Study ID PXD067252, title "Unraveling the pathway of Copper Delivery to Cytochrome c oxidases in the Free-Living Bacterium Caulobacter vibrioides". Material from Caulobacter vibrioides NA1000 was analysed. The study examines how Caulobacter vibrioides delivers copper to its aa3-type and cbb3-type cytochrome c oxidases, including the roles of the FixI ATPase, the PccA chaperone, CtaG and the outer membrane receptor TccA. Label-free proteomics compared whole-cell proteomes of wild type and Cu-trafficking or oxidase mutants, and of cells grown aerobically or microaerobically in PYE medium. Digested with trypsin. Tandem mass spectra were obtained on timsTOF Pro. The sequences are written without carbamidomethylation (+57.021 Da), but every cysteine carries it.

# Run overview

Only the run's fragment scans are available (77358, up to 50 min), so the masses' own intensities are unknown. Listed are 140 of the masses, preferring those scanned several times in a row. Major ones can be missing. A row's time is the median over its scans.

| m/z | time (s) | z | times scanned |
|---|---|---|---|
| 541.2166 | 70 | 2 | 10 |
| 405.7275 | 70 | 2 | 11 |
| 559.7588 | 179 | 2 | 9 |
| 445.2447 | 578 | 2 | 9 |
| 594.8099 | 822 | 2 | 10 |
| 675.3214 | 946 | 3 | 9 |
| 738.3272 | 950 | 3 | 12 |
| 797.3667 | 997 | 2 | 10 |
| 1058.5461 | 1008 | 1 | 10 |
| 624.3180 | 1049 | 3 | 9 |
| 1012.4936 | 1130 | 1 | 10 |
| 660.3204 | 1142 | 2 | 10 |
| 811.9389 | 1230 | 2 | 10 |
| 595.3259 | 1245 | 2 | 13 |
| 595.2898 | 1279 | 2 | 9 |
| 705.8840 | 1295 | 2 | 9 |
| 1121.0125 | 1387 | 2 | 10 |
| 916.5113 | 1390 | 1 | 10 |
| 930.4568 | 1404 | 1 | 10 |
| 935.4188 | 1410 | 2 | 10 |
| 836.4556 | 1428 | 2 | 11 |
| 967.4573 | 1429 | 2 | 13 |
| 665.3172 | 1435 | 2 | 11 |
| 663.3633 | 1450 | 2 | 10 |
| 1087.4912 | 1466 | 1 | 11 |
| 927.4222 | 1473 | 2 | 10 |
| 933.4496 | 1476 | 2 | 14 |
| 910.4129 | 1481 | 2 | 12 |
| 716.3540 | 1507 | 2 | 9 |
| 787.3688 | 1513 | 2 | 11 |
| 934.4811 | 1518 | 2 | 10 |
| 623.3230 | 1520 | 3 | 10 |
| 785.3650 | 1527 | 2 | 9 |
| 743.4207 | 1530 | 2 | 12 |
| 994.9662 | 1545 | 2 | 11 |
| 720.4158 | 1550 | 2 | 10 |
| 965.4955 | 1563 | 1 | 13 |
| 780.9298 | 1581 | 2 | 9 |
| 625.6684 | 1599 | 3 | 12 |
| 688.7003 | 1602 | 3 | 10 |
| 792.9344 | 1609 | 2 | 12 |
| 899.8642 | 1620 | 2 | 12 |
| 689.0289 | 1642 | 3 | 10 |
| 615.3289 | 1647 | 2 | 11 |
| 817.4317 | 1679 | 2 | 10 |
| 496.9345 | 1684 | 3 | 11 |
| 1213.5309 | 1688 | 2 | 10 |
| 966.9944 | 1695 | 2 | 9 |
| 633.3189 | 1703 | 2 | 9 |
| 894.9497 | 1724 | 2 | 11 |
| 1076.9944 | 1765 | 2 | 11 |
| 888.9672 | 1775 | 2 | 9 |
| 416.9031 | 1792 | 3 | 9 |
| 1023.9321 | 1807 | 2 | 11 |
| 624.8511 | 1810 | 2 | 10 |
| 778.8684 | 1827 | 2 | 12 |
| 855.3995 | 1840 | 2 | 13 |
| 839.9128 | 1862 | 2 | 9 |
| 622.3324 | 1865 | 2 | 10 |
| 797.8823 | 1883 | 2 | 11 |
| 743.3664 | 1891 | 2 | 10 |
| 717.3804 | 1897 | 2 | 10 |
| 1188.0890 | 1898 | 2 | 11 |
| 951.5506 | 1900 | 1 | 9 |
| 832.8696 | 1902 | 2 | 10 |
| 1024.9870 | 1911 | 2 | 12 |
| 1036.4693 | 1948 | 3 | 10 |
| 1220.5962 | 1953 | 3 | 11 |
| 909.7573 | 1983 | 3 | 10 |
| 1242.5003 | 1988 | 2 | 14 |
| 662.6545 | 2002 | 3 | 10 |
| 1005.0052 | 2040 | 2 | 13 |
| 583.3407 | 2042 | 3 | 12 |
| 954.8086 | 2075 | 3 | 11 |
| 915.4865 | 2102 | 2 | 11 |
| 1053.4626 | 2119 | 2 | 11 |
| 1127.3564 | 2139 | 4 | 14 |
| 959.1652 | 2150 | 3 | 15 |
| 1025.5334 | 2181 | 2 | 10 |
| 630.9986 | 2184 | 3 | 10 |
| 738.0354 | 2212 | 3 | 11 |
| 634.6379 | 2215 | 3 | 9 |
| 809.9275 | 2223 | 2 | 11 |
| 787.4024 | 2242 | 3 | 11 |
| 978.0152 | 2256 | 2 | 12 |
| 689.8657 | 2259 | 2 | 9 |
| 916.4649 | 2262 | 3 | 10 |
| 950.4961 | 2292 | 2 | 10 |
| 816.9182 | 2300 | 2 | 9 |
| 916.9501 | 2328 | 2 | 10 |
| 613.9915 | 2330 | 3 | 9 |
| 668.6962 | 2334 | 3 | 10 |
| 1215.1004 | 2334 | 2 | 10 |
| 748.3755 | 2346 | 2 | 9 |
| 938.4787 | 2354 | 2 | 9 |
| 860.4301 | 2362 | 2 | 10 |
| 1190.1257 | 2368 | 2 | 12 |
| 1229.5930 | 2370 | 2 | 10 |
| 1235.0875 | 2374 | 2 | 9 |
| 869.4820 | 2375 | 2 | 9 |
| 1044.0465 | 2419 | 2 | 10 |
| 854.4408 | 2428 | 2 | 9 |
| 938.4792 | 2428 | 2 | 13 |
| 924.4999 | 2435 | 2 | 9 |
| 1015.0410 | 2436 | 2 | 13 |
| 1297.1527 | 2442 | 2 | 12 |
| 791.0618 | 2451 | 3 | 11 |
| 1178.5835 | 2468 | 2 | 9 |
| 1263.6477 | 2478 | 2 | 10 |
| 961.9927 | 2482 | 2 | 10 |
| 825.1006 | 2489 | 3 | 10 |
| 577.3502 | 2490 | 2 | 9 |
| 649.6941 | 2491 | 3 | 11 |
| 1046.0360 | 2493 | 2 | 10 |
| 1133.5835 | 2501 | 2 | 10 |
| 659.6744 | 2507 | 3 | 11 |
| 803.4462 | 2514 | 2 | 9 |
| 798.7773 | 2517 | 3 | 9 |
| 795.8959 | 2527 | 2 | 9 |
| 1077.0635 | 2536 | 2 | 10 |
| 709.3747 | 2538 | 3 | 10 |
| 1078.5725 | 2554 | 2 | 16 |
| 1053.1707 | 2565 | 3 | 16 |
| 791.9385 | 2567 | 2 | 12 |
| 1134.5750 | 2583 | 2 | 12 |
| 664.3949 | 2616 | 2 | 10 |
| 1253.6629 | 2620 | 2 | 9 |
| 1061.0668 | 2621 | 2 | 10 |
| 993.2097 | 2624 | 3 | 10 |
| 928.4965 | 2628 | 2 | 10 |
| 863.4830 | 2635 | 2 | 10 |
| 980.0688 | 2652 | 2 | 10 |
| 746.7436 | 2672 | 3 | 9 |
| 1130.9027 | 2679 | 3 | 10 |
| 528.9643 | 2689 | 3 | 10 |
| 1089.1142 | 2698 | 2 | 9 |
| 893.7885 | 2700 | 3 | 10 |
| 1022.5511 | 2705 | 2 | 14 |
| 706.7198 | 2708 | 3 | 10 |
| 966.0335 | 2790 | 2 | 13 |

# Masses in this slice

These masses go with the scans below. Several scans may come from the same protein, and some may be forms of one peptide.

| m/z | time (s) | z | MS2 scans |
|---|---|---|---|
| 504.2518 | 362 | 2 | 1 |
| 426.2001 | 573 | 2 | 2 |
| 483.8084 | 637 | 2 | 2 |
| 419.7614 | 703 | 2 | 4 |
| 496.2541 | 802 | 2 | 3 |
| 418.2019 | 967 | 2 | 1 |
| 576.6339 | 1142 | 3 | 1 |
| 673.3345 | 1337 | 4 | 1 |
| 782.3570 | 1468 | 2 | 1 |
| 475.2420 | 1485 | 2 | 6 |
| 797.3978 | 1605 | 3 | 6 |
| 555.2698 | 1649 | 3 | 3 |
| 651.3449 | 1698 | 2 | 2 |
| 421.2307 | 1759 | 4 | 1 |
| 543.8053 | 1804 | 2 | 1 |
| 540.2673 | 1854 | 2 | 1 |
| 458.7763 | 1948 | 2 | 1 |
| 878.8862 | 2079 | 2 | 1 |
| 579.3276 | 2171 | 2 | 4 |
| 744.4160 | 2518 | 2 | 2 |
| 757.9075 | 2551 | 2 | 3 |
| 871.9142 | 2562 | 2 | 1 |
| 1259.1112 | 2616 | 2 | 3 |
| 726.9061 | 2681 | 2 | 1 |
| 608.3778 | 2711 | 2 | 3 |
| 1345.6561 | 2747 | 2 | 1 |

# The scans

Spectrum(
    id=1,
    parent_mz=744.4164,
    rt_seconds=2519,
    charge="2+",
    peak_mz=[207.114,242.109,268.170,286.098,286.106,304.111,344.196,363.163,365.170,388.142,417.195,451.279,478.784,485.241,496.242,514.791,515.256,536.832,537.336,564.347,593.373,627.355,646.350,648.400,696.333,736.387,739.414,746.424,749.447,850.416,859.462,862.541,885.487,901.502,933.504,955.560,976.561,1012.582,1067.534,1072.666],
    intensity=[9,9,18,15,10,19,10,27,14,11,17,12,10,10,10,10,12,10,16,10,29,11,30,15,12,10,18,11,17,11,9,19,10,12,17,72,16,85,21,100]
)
Ions assigned: 646.350 y6 | 955.560 y9 +PIV | 1012.582 y10 +G | 627.355 y12++ +QL | 363.163 b3 +SFQ | 515.256 b5-H2O | 207.114 a2
Proposed peptide: SFQLGPIVGVDVTR, 90%

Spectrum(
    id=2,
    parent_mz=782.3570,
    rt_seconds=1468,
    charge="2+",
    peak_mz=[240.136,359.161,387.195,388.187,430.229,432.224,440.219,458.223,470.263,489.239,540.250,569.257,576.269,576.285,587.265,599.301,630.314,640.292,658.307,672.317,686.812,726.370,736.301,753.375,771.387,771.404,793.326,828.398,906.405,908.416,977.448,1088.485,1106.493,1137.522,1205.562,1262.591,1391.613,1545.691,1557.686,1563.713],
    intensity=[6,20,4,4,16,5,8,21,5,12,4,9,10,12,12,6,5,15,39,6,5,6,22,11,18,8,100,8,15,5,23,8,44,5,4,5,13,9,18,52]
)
Ions assigned: 432.224 y4 | 489.239 y5 +G | 576.269 y6 +S | 736.301 y7 +C | 793.326 y8 +G | 906.405 y9 +L | 977.448 y10 +A | 1106.493 y11 +E | 1205.562 y12 +V | 1262.591 y13 +G | 1391.613 y14 +E | 359.161 b4 | 458.223 b5 +V | 587.265 b6 +E | 658.307 b7 +A | 771.387 b8 +L | 828.398 b9 +G | 1088.485 y11-H2O | 440.219 b5-H2O | 569.257 b6-H2O | 640.292 b7-H2O | 753.375 b8-H2O | 430.229 a5 | 1563.713 parent
Proposed peptide: TAEGVEALGCSGGAER, 99%

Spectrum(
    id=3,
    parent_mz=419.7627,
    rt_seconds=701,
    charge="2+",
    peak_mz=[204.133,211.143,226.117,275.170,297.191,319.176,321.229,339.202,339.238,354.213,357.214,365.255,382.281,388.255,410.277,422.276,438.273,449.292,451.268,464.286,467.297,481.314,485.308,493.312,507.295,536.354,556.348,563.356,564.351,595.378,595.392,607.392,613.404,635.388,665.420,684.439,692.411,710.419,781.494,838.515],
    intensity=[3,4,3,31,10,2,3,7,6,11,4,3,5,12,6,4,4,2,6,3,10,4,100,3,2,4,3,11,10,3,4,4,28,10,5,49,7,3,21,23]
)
Ions assigned: 204.133 y2 +GK | 275.170 y3 +A | 388.255 y4 +I | 485.308 y5 +P | 613.404 y6 +K | 684.439 y7 +A | 781.494 y8 +P | 226.117 b3 +GPA | 354.213 b4 +K | 451.268 b5 +P | 564.351 b6 +I | 635.388 b7 +A | 692.411 b8 +G | 536.354 a6 | 607.392 a7 | 838.515 parent | 211.143 internal-PI | 297.191 internal-PAK | 339.202 internal-PIAG | 339.238 internal-KPI | 410.277 internal-AKPI
Proposed peptide: GPAKPIAGK, 99%

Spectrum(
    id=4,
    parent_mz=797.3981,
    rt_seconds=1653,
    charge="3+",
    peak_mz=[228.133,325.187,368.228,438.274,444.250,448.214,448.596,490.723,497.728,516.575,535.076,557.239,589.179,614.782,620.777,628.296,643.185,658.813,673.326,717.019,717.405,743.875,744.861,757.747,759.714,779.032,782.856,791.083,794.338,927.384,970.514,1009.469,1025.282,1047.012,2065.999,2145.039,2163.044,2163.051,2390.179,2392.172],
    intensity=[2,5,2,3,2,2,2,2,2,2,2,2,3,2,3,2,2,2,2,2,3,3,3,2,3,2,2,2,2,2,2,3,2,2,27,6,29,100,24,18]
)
Ions assigned: no ion series assigned
Proposed peptide: unknown

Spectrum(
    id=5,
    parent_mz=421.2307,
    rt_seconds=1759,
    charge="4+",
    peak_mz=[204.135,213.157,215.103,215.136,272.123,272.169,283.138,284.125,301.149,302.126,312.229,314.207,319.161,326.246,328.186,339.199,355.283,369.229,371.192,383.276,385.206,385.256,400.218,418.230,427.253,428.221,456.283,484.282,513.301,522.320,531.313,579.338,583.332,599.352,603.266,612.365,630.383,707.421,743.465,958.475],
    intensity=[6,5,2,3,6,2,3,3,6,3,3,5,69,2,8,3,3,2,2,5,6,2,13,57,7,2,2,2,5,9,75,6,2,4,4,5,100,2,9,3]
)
Ions assigned: 385.256 y3 +PLR | 522.320 y4 +H | 579.338 y5 +G | 383.276 b3 +RIL | 599.352 b5 +TD | 355.283 a3
Proposed peptide: RILTDYGFHGHPLR, 90%

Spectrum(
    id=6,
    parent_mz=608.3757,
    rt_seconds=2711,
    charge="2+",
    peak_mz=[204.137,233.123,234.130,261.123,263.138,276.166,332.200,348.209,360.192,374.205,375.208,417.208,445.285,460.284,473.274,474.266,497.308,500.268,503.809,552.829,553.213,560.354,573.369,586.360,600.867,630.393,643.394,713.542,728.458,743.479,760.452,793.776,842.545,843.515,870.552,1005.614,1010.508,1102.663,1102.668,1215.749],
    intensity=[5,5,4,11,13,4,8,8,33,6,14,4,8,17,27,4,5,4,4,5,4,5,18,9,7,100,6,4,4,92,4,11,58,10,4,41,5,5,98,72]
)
Ions assigned: 276.166 y2 +TR | 460.284 y4 +IA | 573.369 y5 +L | 630.393 y6 +G | 743.479 y7 +L | 842.545 y8 +V | 1005.614 y9 +Y | 1102.663 y10 +P | 374.205 b3 +IPY | 473.274 b4 +V | 586.360 b5 +L | 643.394 b6 +G | 1215.749 parent | 261.123 internal-PY | 263.138 internal-YV | 360.192 internal-PYV
Proposed peptide: IPYVLGLIATR, 99%

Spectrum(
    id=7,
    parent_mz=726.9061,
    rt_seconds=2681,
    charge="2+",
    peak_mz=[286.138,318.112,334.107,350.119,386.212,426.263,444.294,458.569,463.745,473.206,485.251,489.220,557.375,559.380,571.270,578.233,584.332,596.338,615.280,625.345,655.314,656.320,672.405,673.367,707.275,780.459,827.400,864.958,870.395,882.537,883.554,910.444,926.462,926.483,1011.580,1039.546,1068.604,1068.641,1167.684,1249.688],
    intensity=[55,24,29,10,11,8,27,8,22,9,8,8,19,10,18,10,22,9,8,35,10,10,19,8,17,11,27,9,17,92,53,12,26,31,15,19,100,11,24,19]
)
Ions assigned: 444.294 y4 | 557.375 y5 +L | 672.405 y6 +D | 882.537 y8 +PL | 1011.580 y9 +E | 1068.604 y10 +G | 1167.684 y11 +V | 584.332 y11++ | 286.138 b3 +DVA | 571.270 b6 +VGE
Proposed peptide: DVAVGEPLDLVIGR, 99%

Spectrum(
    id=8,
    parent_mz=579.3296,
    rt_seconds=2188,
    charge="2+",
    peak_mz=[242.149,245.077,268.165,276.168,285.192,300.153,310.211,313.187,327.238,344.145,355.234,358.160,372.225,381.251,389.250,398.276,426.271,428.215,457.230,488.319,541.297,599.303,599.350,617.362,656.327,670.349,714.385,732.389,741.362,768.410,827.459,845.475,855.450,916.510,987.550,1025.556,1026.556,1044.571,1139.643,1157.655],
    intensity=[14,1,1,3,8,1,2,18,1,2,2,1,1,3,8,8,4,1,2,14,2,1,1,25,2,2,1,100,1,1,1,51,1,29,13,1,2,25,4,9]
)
Ions assigned: 276.168 y2 +TR | 389.250 y3 +L | 488.319 y4 +V | 617.362 y5 +E | 732.389 y6 +D | 845.475 y7 +I | 916.510 y8 +A | 987.550 y9 +A | 1044.571 y10 +G | 242.149 b3 +LGA | 313.187 b4 +A | 426.271 b5 +I | 541.297 b6 +D | 372.225 y3-NH3 | 599.350 y5-H2O | 714.385 y6-H2O | 827.459 y7-H2O | 1026.556 y10-H2O | 285.192 a4 | 398.276 a5 | 1157.655 parent | 245.077 internal-DE | 300.153 internal-AID | 344.145 internal-DEV | 358.160 internal-IDE | 457.230 internal-IDEV
Proposed peptide: LGAAIDEVLTR, 99%

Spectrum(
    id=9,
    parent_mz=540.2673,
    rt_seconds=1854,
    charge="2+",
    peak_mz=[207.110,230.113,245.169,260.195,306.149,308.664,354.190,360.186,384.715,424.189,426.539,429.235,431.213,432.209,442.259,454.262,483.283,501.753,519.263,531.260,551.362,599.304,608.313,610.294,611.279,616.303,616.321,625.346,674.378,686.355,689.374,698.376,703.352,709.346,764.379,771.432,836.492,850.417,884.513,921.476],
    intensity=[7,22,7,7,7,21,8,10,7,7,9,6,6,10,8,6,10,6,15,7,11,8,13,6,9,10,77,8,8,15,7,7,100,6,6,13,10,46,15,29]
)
Ions assigned: 519.263 y4 | 616.321 y5 +P | 308.664 y5++ | 703.352 y6 +S | 850.417 y7 +F | 230.113 b3 +SAA | 531.260 parent-H2O++
Proposed peptide: SAAFSPAWSR, 99%

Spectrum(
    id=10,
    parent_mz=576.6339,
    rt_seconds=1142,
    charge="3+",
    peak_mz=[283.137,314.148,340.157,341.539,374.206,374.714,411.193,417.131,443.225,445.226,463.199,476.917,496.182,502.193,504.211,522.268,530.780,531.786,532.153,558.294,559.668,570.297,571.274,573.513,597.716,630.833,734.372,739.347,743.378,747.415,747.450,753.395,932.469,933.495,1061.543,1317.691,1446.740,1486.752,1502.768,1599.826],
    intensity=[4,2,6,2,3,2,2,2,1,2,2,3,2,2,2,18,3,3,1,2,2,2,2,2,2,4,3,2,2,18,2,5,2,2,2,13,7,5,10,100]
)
Ions assigned: 522.268 y4 | 747.415 y6 +PK | 374.206 y6++ | 530.780 y9++ +QGQ | 630.833 y11++ +SI | 1317.691 y12 +G | 1502.768 y14 +GQ | 1599.826 y15 +P | 283.137 b4 | 411.193 b5 +Q | 743.378 y14-NH3++ | 314.148 internal-QGQ
Proposed peptide: GAPGQGSIQGQPKPYSR, 99%

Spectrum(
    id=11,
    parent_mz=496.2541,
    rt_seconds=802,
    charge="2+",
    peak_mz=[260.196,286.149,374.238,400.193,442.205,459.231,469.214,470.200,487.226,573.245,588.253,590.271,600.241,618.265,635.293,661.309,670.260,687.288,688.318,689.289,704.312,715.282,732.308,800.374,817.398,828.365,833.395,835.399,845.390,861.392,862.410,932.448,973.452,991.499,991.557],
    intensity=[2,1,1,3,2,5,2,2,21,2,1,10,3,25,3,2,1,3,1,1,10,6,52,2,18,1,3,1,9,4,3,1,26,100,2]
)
Ions assigned: 260.196 y2 +IK | 374.238 y3 +N | 835.399 y7 | 286.149 b2 +RE | 400.193 b3 +N | 487.226 b4 +S | 618.265 b5 +M | 732.308 b6 +N | 845.390 b7 +I | 469.214 b4-H2O | 470.200 b4-NH3 | 715.282 b6-NH3 | 828.365 b7-NH3 | 459.231 a4 | 590.271 a5 | 704.312 a6 | 817.398 a7 | 991.499 parent
Proposed peptide: RENSMNIK, 99%

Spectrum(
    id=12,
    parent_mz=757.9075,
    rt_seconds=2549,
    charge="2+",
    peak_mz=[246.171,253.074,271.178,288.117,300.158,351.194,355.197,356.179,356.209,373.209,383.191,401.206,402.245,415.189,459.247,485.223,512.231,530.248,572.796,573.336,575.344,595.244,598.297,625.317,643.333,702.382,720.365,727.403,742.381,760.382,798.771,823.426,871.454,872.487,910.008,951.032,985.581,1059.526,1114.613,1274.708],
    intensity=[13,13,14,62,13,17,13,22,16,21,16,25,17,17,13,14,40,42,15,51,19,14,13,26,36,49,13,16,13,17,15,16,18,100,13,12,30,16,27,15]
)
Ions assigned: 573.336 y5 | 702.382 y6 +Q[Deamidated] | 872.487 y8 +LG | 985.581 y9 +L | 1114.613 y10 +E | 288.117 b3 +SEA | 401.206 b4 +L | 530.248 b5 +E | 643.333 b6 +L | 742.381 y7-NH3 | 383.191 b4-H2O | 512.231 b5-H2O | 625.317 b6-H2O | 373.209 a4 | 300.158 internal-LGQ[Deamidated]
Proposed peptide: SEALELLGQ[Deamidated]DIVAR, 90%

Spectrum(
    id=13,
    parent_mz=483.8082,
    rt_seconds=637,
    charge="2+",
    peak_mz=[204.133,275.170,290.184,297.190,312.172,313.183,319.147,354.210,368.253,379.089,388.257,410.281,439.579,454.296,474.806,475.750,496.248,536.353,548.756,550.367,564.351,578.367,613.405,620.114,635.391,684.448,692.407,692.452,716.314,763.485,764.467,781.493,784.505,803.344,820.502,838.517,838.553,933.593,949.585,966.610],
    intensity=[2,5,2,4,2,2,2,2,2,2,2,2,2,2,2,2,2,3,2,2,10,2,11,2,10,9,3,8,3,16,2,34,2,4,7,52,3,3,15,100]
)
Relative to scan 3, this peptide measures about 128.09 Da heavier. The peaks in common include that scan's y2, y3, y4, y6, y7 and y8. Moved by the same mass: that scan's b3 to 354.210 (b4 here), b6 to 692.452 (b7 here), b7 to 763.485 (b8 here), b8 to 820.502 (b9 here).
Ions assigned: 204.133 y2 +GK | 275.170 y3 +A | 388.257 y4 +I | 613.405 y6 +KP | 684.448 y7 +A | 781.493 y8 +P | 838.517 y9 +G | 354.210 b4 | 290.184 b6++ +KP | 692.452 b7 +I | 763.485 b8 +A | 820.502 b9 +G | 764.467 y8-NH3 | 474.806 parent-H2O++ | 966.610 parent | 297.190 internal-PAK | 578.367 internal-PAKPIA
Proposed peptide: KGPAKPIAGK, 99%

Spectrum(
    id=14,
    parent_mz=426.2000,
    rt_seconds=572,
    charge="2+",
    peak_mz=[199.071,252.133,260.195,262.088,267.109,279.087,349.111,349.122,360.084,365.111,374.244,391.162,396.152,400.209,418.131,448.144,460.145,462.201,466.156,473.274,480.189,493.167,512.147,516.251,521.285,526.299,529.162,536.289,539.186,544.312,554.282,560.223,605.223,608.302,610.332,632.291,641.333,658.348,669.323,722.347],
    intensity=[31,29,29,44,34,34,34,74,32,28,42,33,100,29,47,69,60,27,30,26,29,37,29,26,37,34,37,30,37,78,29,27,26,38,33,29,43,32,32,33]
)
Ions assigned: 260.195 y2 +IK | 374.244 y3 +N | 521.285 y4 +M[Oxidation] | 608.302 y5 +S | 722.347 y6 +N | 658.348 y6-CH4SO | 460.145 b4-H2O
Proposed peptide: ENSM[Oxidation]NIK, 99%

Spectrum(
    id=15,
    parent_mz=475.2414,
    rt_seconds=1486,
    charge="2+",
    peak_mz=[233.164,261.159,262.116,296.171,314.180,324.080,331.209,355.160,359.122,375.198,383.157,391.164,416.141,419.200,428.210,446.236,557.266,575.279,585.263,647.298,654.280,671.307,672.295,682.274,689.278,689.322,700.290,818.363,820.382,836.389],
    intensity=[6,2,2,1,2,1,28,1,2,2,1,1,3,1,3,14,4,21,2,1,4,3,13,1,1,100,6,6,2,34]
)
Ions assigned: 331.209 y3 +GVR | 446.236 y4 +D | 575.279 y5 +E | 689.322 y6 +N | 836.389 y7 +F | 261.159 b2 +LF | 375.198 b3 +N | 314.180 y3-NH3 | 557.266 y5-H2O | 671.307 y6-H2O | 672.295 y6-NH3 | 233.164 a2 | 359.122 internal-NED | 391.164 internal-FNE | 416.141 internal-NEDG
Proposed peptide: LFNEDGVR, 99%

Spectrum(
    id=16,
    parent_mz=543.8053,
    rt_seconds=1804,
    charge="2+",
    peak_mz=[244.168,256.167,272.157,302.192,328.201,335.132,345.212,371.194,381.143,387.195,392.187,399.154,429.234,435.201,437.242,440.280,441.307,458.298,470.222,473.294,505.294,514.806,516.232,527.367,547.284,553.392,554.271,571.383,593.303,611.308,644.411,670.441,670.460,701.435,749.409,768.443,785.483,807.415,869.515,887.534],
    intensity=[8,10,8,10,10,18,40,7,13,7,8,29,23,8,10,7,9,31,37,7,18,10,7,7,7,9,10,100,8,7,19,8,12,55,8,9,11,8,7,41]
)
Ions assigned: 244.168 y2 +PK | 345.212 y3 +T | 458.298 y4 +I | 571.383 y5 +L | 670.441 y6 +V | 785.483 y7 +D | 516.232 b5 | 440.280 y4-H2O | 768.443 y7-NH3 | 869.515 y8-NH3 | 399.154 b4-H2O | 611.308 b6-H2O | 429.234 internal-TDVL
Proposed peptide: EATDVLITPK, 99%

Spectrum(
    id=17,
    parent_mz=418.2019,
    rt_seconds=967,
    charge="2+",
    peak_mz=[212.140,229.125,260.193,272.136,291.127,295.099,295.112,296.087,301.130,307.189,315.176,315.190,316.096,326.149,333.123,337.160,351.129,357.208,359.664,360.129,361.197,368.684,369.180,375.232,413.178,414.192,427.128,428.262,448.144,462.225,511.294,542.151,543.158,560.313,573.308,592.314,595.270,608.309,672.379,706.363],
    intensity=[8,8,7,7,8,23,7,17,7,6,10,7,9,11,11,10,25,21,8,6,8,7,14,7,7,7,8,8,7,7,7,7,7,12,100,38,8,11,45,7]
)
Against scan 14, the neutral mass is about 16.00 Da lighter. The peaks in common include that scan's y2. Moved by the same mass: that scan's y5 to 592.314, y6 to 706.363.
Ions assigned: 260.193 y2 +IK | 592.314 y5 +SMN | 706.363 y6 +N | 357.208 y3-NH3
Proposed peptide: ENSMNIK, 90%

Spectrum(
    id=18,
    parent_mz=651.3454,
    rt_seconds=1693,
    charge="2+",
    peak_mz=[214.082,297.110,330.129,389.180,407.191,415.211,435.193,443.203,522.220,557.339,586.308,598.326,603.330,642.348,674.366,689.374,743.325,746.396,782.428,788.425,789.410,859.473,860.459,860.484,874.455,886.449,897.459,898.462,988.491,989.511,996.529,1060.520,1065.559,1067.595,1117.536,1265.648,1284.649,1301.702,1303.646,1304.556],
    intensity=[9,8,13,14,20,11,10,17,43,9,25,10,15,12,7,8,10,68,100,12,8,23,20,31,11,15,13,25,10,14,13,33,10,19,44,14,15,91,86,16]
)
Ions assigned: 689.374 y6 | 746.396 y7 +G | 859.473 y8 +I | 1067.595 y10 +AH | 443.203 b4 | 996.529 b10 | 415.211 a4 | 642.348 parent-H2O++
Proposed peptide: AYAHIGAIQAMR, 90%

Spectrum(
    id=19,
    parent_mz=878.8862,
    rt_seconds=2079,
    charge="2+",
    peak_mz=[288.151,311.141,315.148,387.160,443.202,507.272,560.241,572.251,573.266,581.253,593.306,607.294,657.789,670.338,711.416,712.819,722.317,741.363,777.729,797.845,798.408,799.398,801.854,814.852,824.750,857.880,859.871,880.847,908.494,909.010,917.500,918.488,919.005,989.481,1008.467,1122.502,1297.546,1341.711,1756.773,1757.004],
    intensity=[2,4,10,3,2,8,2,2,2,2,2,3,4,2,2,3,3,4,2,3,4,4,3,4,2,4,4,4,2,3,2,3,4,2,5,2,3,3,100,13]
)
Ions assigned: 507.272 y4 | 670.338 y5 +Y | 741.363 y6 +A | 657.789 y10++ | 814.852 y12++ +WQ | 315.148 b3 +GAW | 443.202 b4 +Q | 1297.546 y10-NH3 | 712.819 y11-H2O++ | 572.251 b5-H2O | 1756.773 parent
Proposed peptide: GAWQFCEHAYFQGR, 90%

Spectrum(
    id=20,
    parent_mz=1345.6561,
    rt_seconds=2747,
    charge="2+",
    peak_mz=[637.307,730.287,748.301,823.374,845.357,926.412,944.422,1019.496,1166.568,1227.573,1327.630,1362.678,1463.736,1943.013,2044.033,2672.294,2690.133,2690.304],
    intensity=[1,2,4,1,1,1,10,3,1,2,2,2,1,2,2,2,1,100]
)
Ions assigned: 637.307 y4 | 823.374 y6 +AD | 1019.496 y8 +PV | 1166.568 y9 +F | 1362.678 y11 +PV | 1463.736 y12 +T | 1943.013 y17 | 2044.033 y18 +T | 748.301 b7 | 845.357 b8 +P | 944.422 b9 +V | 1227.573 b12 +PSV | 730.287 b7-H2O | 926.412 b9-H2O | 2690.304 parent
Proposed peptide: VSTDEDTPVPSVTPVFPVADWFER, 90%

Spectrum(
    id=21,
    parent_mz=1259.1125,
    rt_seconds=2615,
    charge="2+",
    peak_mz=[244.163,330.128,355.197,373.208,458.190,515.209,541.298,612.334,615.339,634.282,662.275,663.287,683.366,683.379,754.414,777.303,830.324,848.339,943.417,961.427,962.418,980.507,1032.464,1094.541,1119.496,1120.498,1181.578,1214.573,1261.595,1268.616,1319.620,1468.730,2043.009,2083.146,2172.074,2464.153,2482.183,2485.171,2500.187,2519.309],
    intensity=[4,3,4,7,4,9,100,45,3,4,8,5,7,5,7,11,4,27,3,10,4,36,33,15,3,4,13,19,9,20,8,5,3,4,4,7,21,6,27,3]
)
Ions assigned: no ion series assigned
Proposed peptide: unknown

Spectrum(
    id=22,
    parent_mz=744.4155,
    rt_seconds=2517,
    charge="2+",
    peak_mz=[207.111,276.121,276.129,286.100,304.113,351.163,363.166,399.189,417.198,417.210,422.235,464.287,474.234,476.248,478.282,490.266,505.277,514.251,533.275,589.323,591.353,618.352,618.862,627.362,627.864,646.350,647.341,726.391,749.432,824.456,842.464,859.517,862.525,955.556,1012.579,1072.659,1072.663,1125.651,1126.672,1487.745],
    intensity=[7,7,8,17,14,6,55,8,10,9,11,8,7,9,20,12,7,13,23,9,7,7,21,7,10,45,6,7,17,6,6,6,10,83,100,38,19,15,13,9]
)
Same precursor as scan 1 and at about the same time. Recurring here: scan 1's b3, y6, y9, y10 and y12++.
Ions assigned: 490.266 y4 | 589.323 y5 +V | 646.350 y6 +G | 955.556 y9 +PIV | 478.282 y9++ | 1012.579 y10 +G | 1125.651 y11 +L | 627.362 y12++ +Q | 363.166 b3 +SFQ | 476.248 b4 +L | 533.275 b5 +G | 842.464 b8 +PIV | 618.352 y12-H2O++ | 726.391 b7-NH3 | 824.456 b8-H2O | 207.111 a2 | 505.277 a5 | 627.864 y12++ iso1
Proposed peptide: SFQLGPIVGVDVTR, 99%
Likely co-fragmented peptide: SSELPLITSTLTVK (2+, m/z 744.93): 304.113 b3 | 417.198 b4 | 514.251 b5 | 862.525 y8 | 1072.659 y10

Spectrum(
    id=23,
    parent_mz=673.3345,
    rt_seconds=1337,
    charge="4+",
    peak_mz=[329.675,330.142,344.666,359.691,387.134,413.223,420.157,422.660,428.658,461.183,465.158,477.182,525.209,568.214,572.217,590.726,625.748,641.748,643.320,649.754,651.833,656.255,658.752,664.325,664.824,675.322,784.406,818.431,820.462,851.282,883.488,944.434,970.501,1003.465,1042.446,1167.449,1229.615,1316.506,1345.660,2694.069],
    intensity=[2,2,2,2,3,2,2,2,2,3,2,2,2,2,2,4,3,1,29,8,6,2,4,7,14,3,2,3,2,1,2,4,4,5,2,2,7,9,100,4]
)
Ions assigned: 944.434 b9 | 1345.660 y11-NH3
Proposed peptide: VSTDEDTPVPSVTPVFPVADWFER, 60%; something else, 40%

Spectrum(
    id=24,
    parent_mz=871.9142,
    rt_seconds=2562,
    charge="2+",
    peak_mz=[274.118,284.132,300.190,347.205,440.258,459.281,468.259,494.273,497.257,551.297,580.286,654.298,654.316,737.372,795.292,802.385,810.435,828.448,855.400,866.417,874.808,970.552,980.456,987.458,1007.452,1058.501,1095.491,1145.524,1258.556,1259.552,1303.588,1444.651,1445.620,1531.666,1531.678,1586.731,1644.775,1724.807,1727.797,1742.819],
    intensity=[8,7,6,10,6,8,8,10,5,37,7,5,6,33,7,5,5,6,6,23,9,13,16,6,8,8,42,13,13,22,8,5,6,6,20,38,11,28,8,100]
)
Ions assigned: no ion series assigned
Proposed peptide: unassigned
A peptide near this m/z would explain some peaks: VLSWYDNEWGFATR (2+, m/z 872.41): 300.190 b3 | 347.205 y3 | 494.273 y4 | 551.297 y5 | 737.372 y6 | 866.417 y7 | 980.456 y8 | 1007.452 b8 | 1095.491 y9 | 1258.556 y10 | 1531.666 y12

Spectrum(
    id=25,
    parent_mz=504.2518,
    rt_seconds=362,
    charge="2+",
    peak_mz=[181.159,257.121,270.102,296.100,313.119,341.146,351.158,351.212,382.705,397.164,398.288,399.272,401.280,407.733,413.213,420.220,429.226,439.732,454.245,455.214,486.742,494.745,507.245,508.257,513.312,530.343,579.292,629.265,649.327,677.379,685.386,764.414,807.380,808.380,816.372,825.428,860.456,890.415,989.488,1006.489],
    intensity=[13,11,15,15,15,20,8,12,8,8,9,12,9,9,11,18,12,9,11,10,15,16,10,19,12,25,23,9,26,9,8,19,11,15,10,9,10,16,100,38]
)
Against scan 14, the neutral mass is about 156.10 Da heavier. Shifted by that mass: that scan's y3 to 530.343 (y4 here), y4 to 677.379 (y5 here), y5 to 764.414 (y6 here).
Ions assigned: 530.343 y4 | 677.379 y5 +M[Oxidation] | 764.414 y6 +S | 382.705 y6++ | 439.732 y7++ +N | 398.288 y3-H2O | 399.272 y3-NH3 | 513.312 y4-NH3 | 407.733 y7-CH4SO++ | 313.119 b3-H2O
Proposed peptide: ENSM[Oxidation]NIKR, 99%

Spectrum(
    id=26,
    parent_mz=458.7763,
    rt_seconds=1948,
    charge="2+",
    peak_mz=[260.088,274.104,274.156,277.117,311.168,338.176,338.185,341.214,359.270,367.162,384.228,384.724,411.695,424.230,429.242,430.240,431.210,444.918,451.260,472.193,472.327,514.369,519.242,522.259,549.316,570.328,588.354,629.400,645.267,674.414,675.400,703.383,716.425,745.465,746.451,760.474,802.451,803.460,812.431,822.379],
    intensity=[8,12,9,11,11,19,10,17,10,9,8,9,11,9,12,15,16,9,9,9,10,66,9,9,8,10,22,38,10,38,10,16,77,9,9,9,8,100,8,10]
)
Ions assigned: 514.369 y4 | 629.400 y5 +D | 716.425 y6 +S | 803.460 y7 +S
Proposed peptide: ISSDLIIR, 98%

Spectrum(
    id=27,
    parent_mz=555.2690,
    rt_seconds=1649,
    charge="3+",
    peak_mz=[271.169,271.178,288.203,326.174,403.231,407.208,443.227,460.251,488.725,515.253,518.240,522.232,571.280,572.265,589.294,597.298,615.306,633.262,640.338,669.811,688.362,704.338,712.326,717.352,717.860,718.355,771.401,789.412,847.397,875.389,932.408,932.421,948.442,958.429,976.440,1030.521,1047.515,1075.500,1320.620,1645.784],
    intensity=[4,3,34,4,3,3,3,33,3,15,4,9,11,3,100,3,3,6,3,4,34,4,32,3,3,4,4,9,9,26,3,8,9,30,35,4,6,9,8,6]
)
Ions assigned: no ion series assigned
Proposed peptide: no peptide assigned

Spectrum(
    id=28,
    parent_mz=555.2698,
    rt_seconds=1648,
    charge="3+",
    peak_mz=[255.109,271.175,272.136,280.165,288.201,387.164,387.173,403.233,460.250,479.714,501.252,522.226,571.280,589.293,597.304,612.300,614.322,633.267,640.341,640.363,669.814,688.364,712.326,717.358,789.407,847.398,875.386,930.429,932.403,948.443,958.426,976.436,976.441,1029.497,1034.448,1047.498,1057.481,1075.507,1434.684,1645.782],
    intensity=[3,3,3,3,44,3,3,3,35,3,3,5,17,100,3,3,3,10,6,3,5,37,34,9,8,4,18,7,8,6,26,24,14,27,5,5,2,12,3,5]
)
Ions assigned: 288.201 y2 +LR | 403.233 y3 +D | 460.250 y4 +G | 589.293 y5 +E | 688.364 y6 +V | 789.407 y7 +T | 612.300 y10++ +RDY | 669.814 y11++ +D | 597.304 b5 | 712.326 b6 +D | 875.386 b7 +Y | 976.436 b8 +T | 1075.507 b9 +V | 271.175 y2-NH3 | 571.280 y5-H2O | 1434.684 y12-NH3 | 717.358 y12-H2O++ | 958.426 b8-H2O | 479.714 b8-H2O++ | 1057.481 b9-H2O | 847.398 a7 | 948.443 a8 | 272.136 internal-DR | 387.164 internal-DRD
Proposed peptide: [Glu->pyro-Glu]-ETIDRDYTVEGDLR, 50%; something else, 50%

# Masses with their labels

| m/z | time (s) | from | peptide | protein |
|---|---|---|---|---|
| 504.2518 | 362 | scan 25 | ENSM[Oxidation]NIKR | rpsM |
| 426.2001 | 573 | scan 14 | ENSM[Oxidation]NIK | rpsM |
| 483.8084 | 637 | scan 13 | KGPAKPIAGK | rpsM |
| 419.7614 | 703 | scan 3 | GPAKPIAGK | rpsM |
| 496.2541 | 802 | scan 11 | RENSMNIK | rpsM |
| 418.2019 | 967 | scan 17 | ENSMNIK | rpsM |
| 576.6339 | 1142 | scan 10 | GAPGQGSIQGQPKPYSR | peptidylprolyl isomerase (A0A0H3C5B3) |
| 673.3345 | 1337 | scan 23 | VSTDEDTPVPSVTPVFPVADWFER (uncertain) | nuoC, if the peptide is right |
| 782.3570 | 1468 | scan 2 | TAEGVEALGCSGGAER | DUF4139 domain-containing protein (A0A0H3C7A5) |
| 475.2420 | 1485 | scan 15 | LFNEDGVR | hslO |
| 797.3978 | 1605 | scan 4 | no label | - |
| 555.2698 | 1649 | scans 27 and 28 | [Glu->pyro-Glu]-ETIDRDYTVEGDLR (only a guess) | rpsM, if the peptide is right |
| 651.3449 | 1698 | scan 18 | AYAHIGAIQAMR | Hybrid CAP effector domain/patatin phospholipase protein (A0A0H3C8L6) |
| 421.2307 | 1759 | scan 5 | RILTDYGFHGHPLR | nuoC |
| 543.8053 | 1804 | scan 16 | EATDVLITPK | Hybrid CAP effector domain/patatin phospholipase protein (A0A0H3C8L6) |
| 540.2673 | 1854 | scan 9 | SAAFSPAWSR | Hybrid CAP effector domain/patatin phospholipase protein (A0A0H3C8L6) |
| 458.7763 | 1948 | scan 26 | ISSDLIIR | Type II secretion pathway protein L (A0A0H3C657) |
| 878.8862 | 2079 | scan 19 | GAWQFCEHAYFQGR | Beta/gamma crystallin family protein (A0A0H3C5H4) |
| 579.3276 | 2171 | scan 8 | LGAAIDEVLTR | hslO |
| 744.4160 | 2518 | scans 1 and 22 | SFQLGPIVGVDVTR | Hybrid CAP effector domain/patatin phospholipase protein (A0A0H3C8L6) |
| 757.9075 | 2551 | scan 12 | SEALELLGQ[Deamidated]DIVAR | nuoC |
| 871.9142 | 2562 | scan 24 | no label | - |
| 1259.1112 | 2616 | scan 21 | no label | - |
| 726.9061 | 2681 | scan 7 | DVAVGEPLDLVIGR | DUF4139 domain-containing protein (A0A0H3C7A5) |
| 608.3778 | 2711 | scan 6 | IPYVLGLIATR | cydA |
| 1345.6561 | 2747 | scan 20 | VSTDEDTPVPSVTPVFPVADWFER | nuoC |

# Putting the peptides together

- Scans 1, 9, 16, 18 and 22: 4 peptides of Hybrid CAP effector domain/patatin phospholipase protein (CCNA_02253, A0A0H3C8L6). These scans cover residues 310-321, 462-475, 526-535 and 582-591 of its 591 residues.
- Scans 2 and 7: 2 peptides of DUF4139 domain-containing protein (CCNA_01089, A0A0H3C7A5). These scans cover residues 190-205 and 462-475 of its 563 residues.
- Scans 3, 11, 13, 14, 17 and 25: 5 peptides of Small ribosomal subunit protein uS13 (rpsM, B8H4F6). These scans cover residues 72-80 and 111-120 of its 122 residues. Scan 28 may belong here too.
- Scans 5, 12 and 20: 3 peptides of NADH-quinone oxidoreductase subunit C (nuoC, Q9A6X2). These scans cover residues 2-15, 90-113 and 131-144 of its 197 residues. Scan 23 may belong here too.
- Scans 8 and 15: 2 peptides of 33 kDa chaperonin (hslO, B8GYL6). These scans cover residues 32-42 and 237-244 of its 302 residues.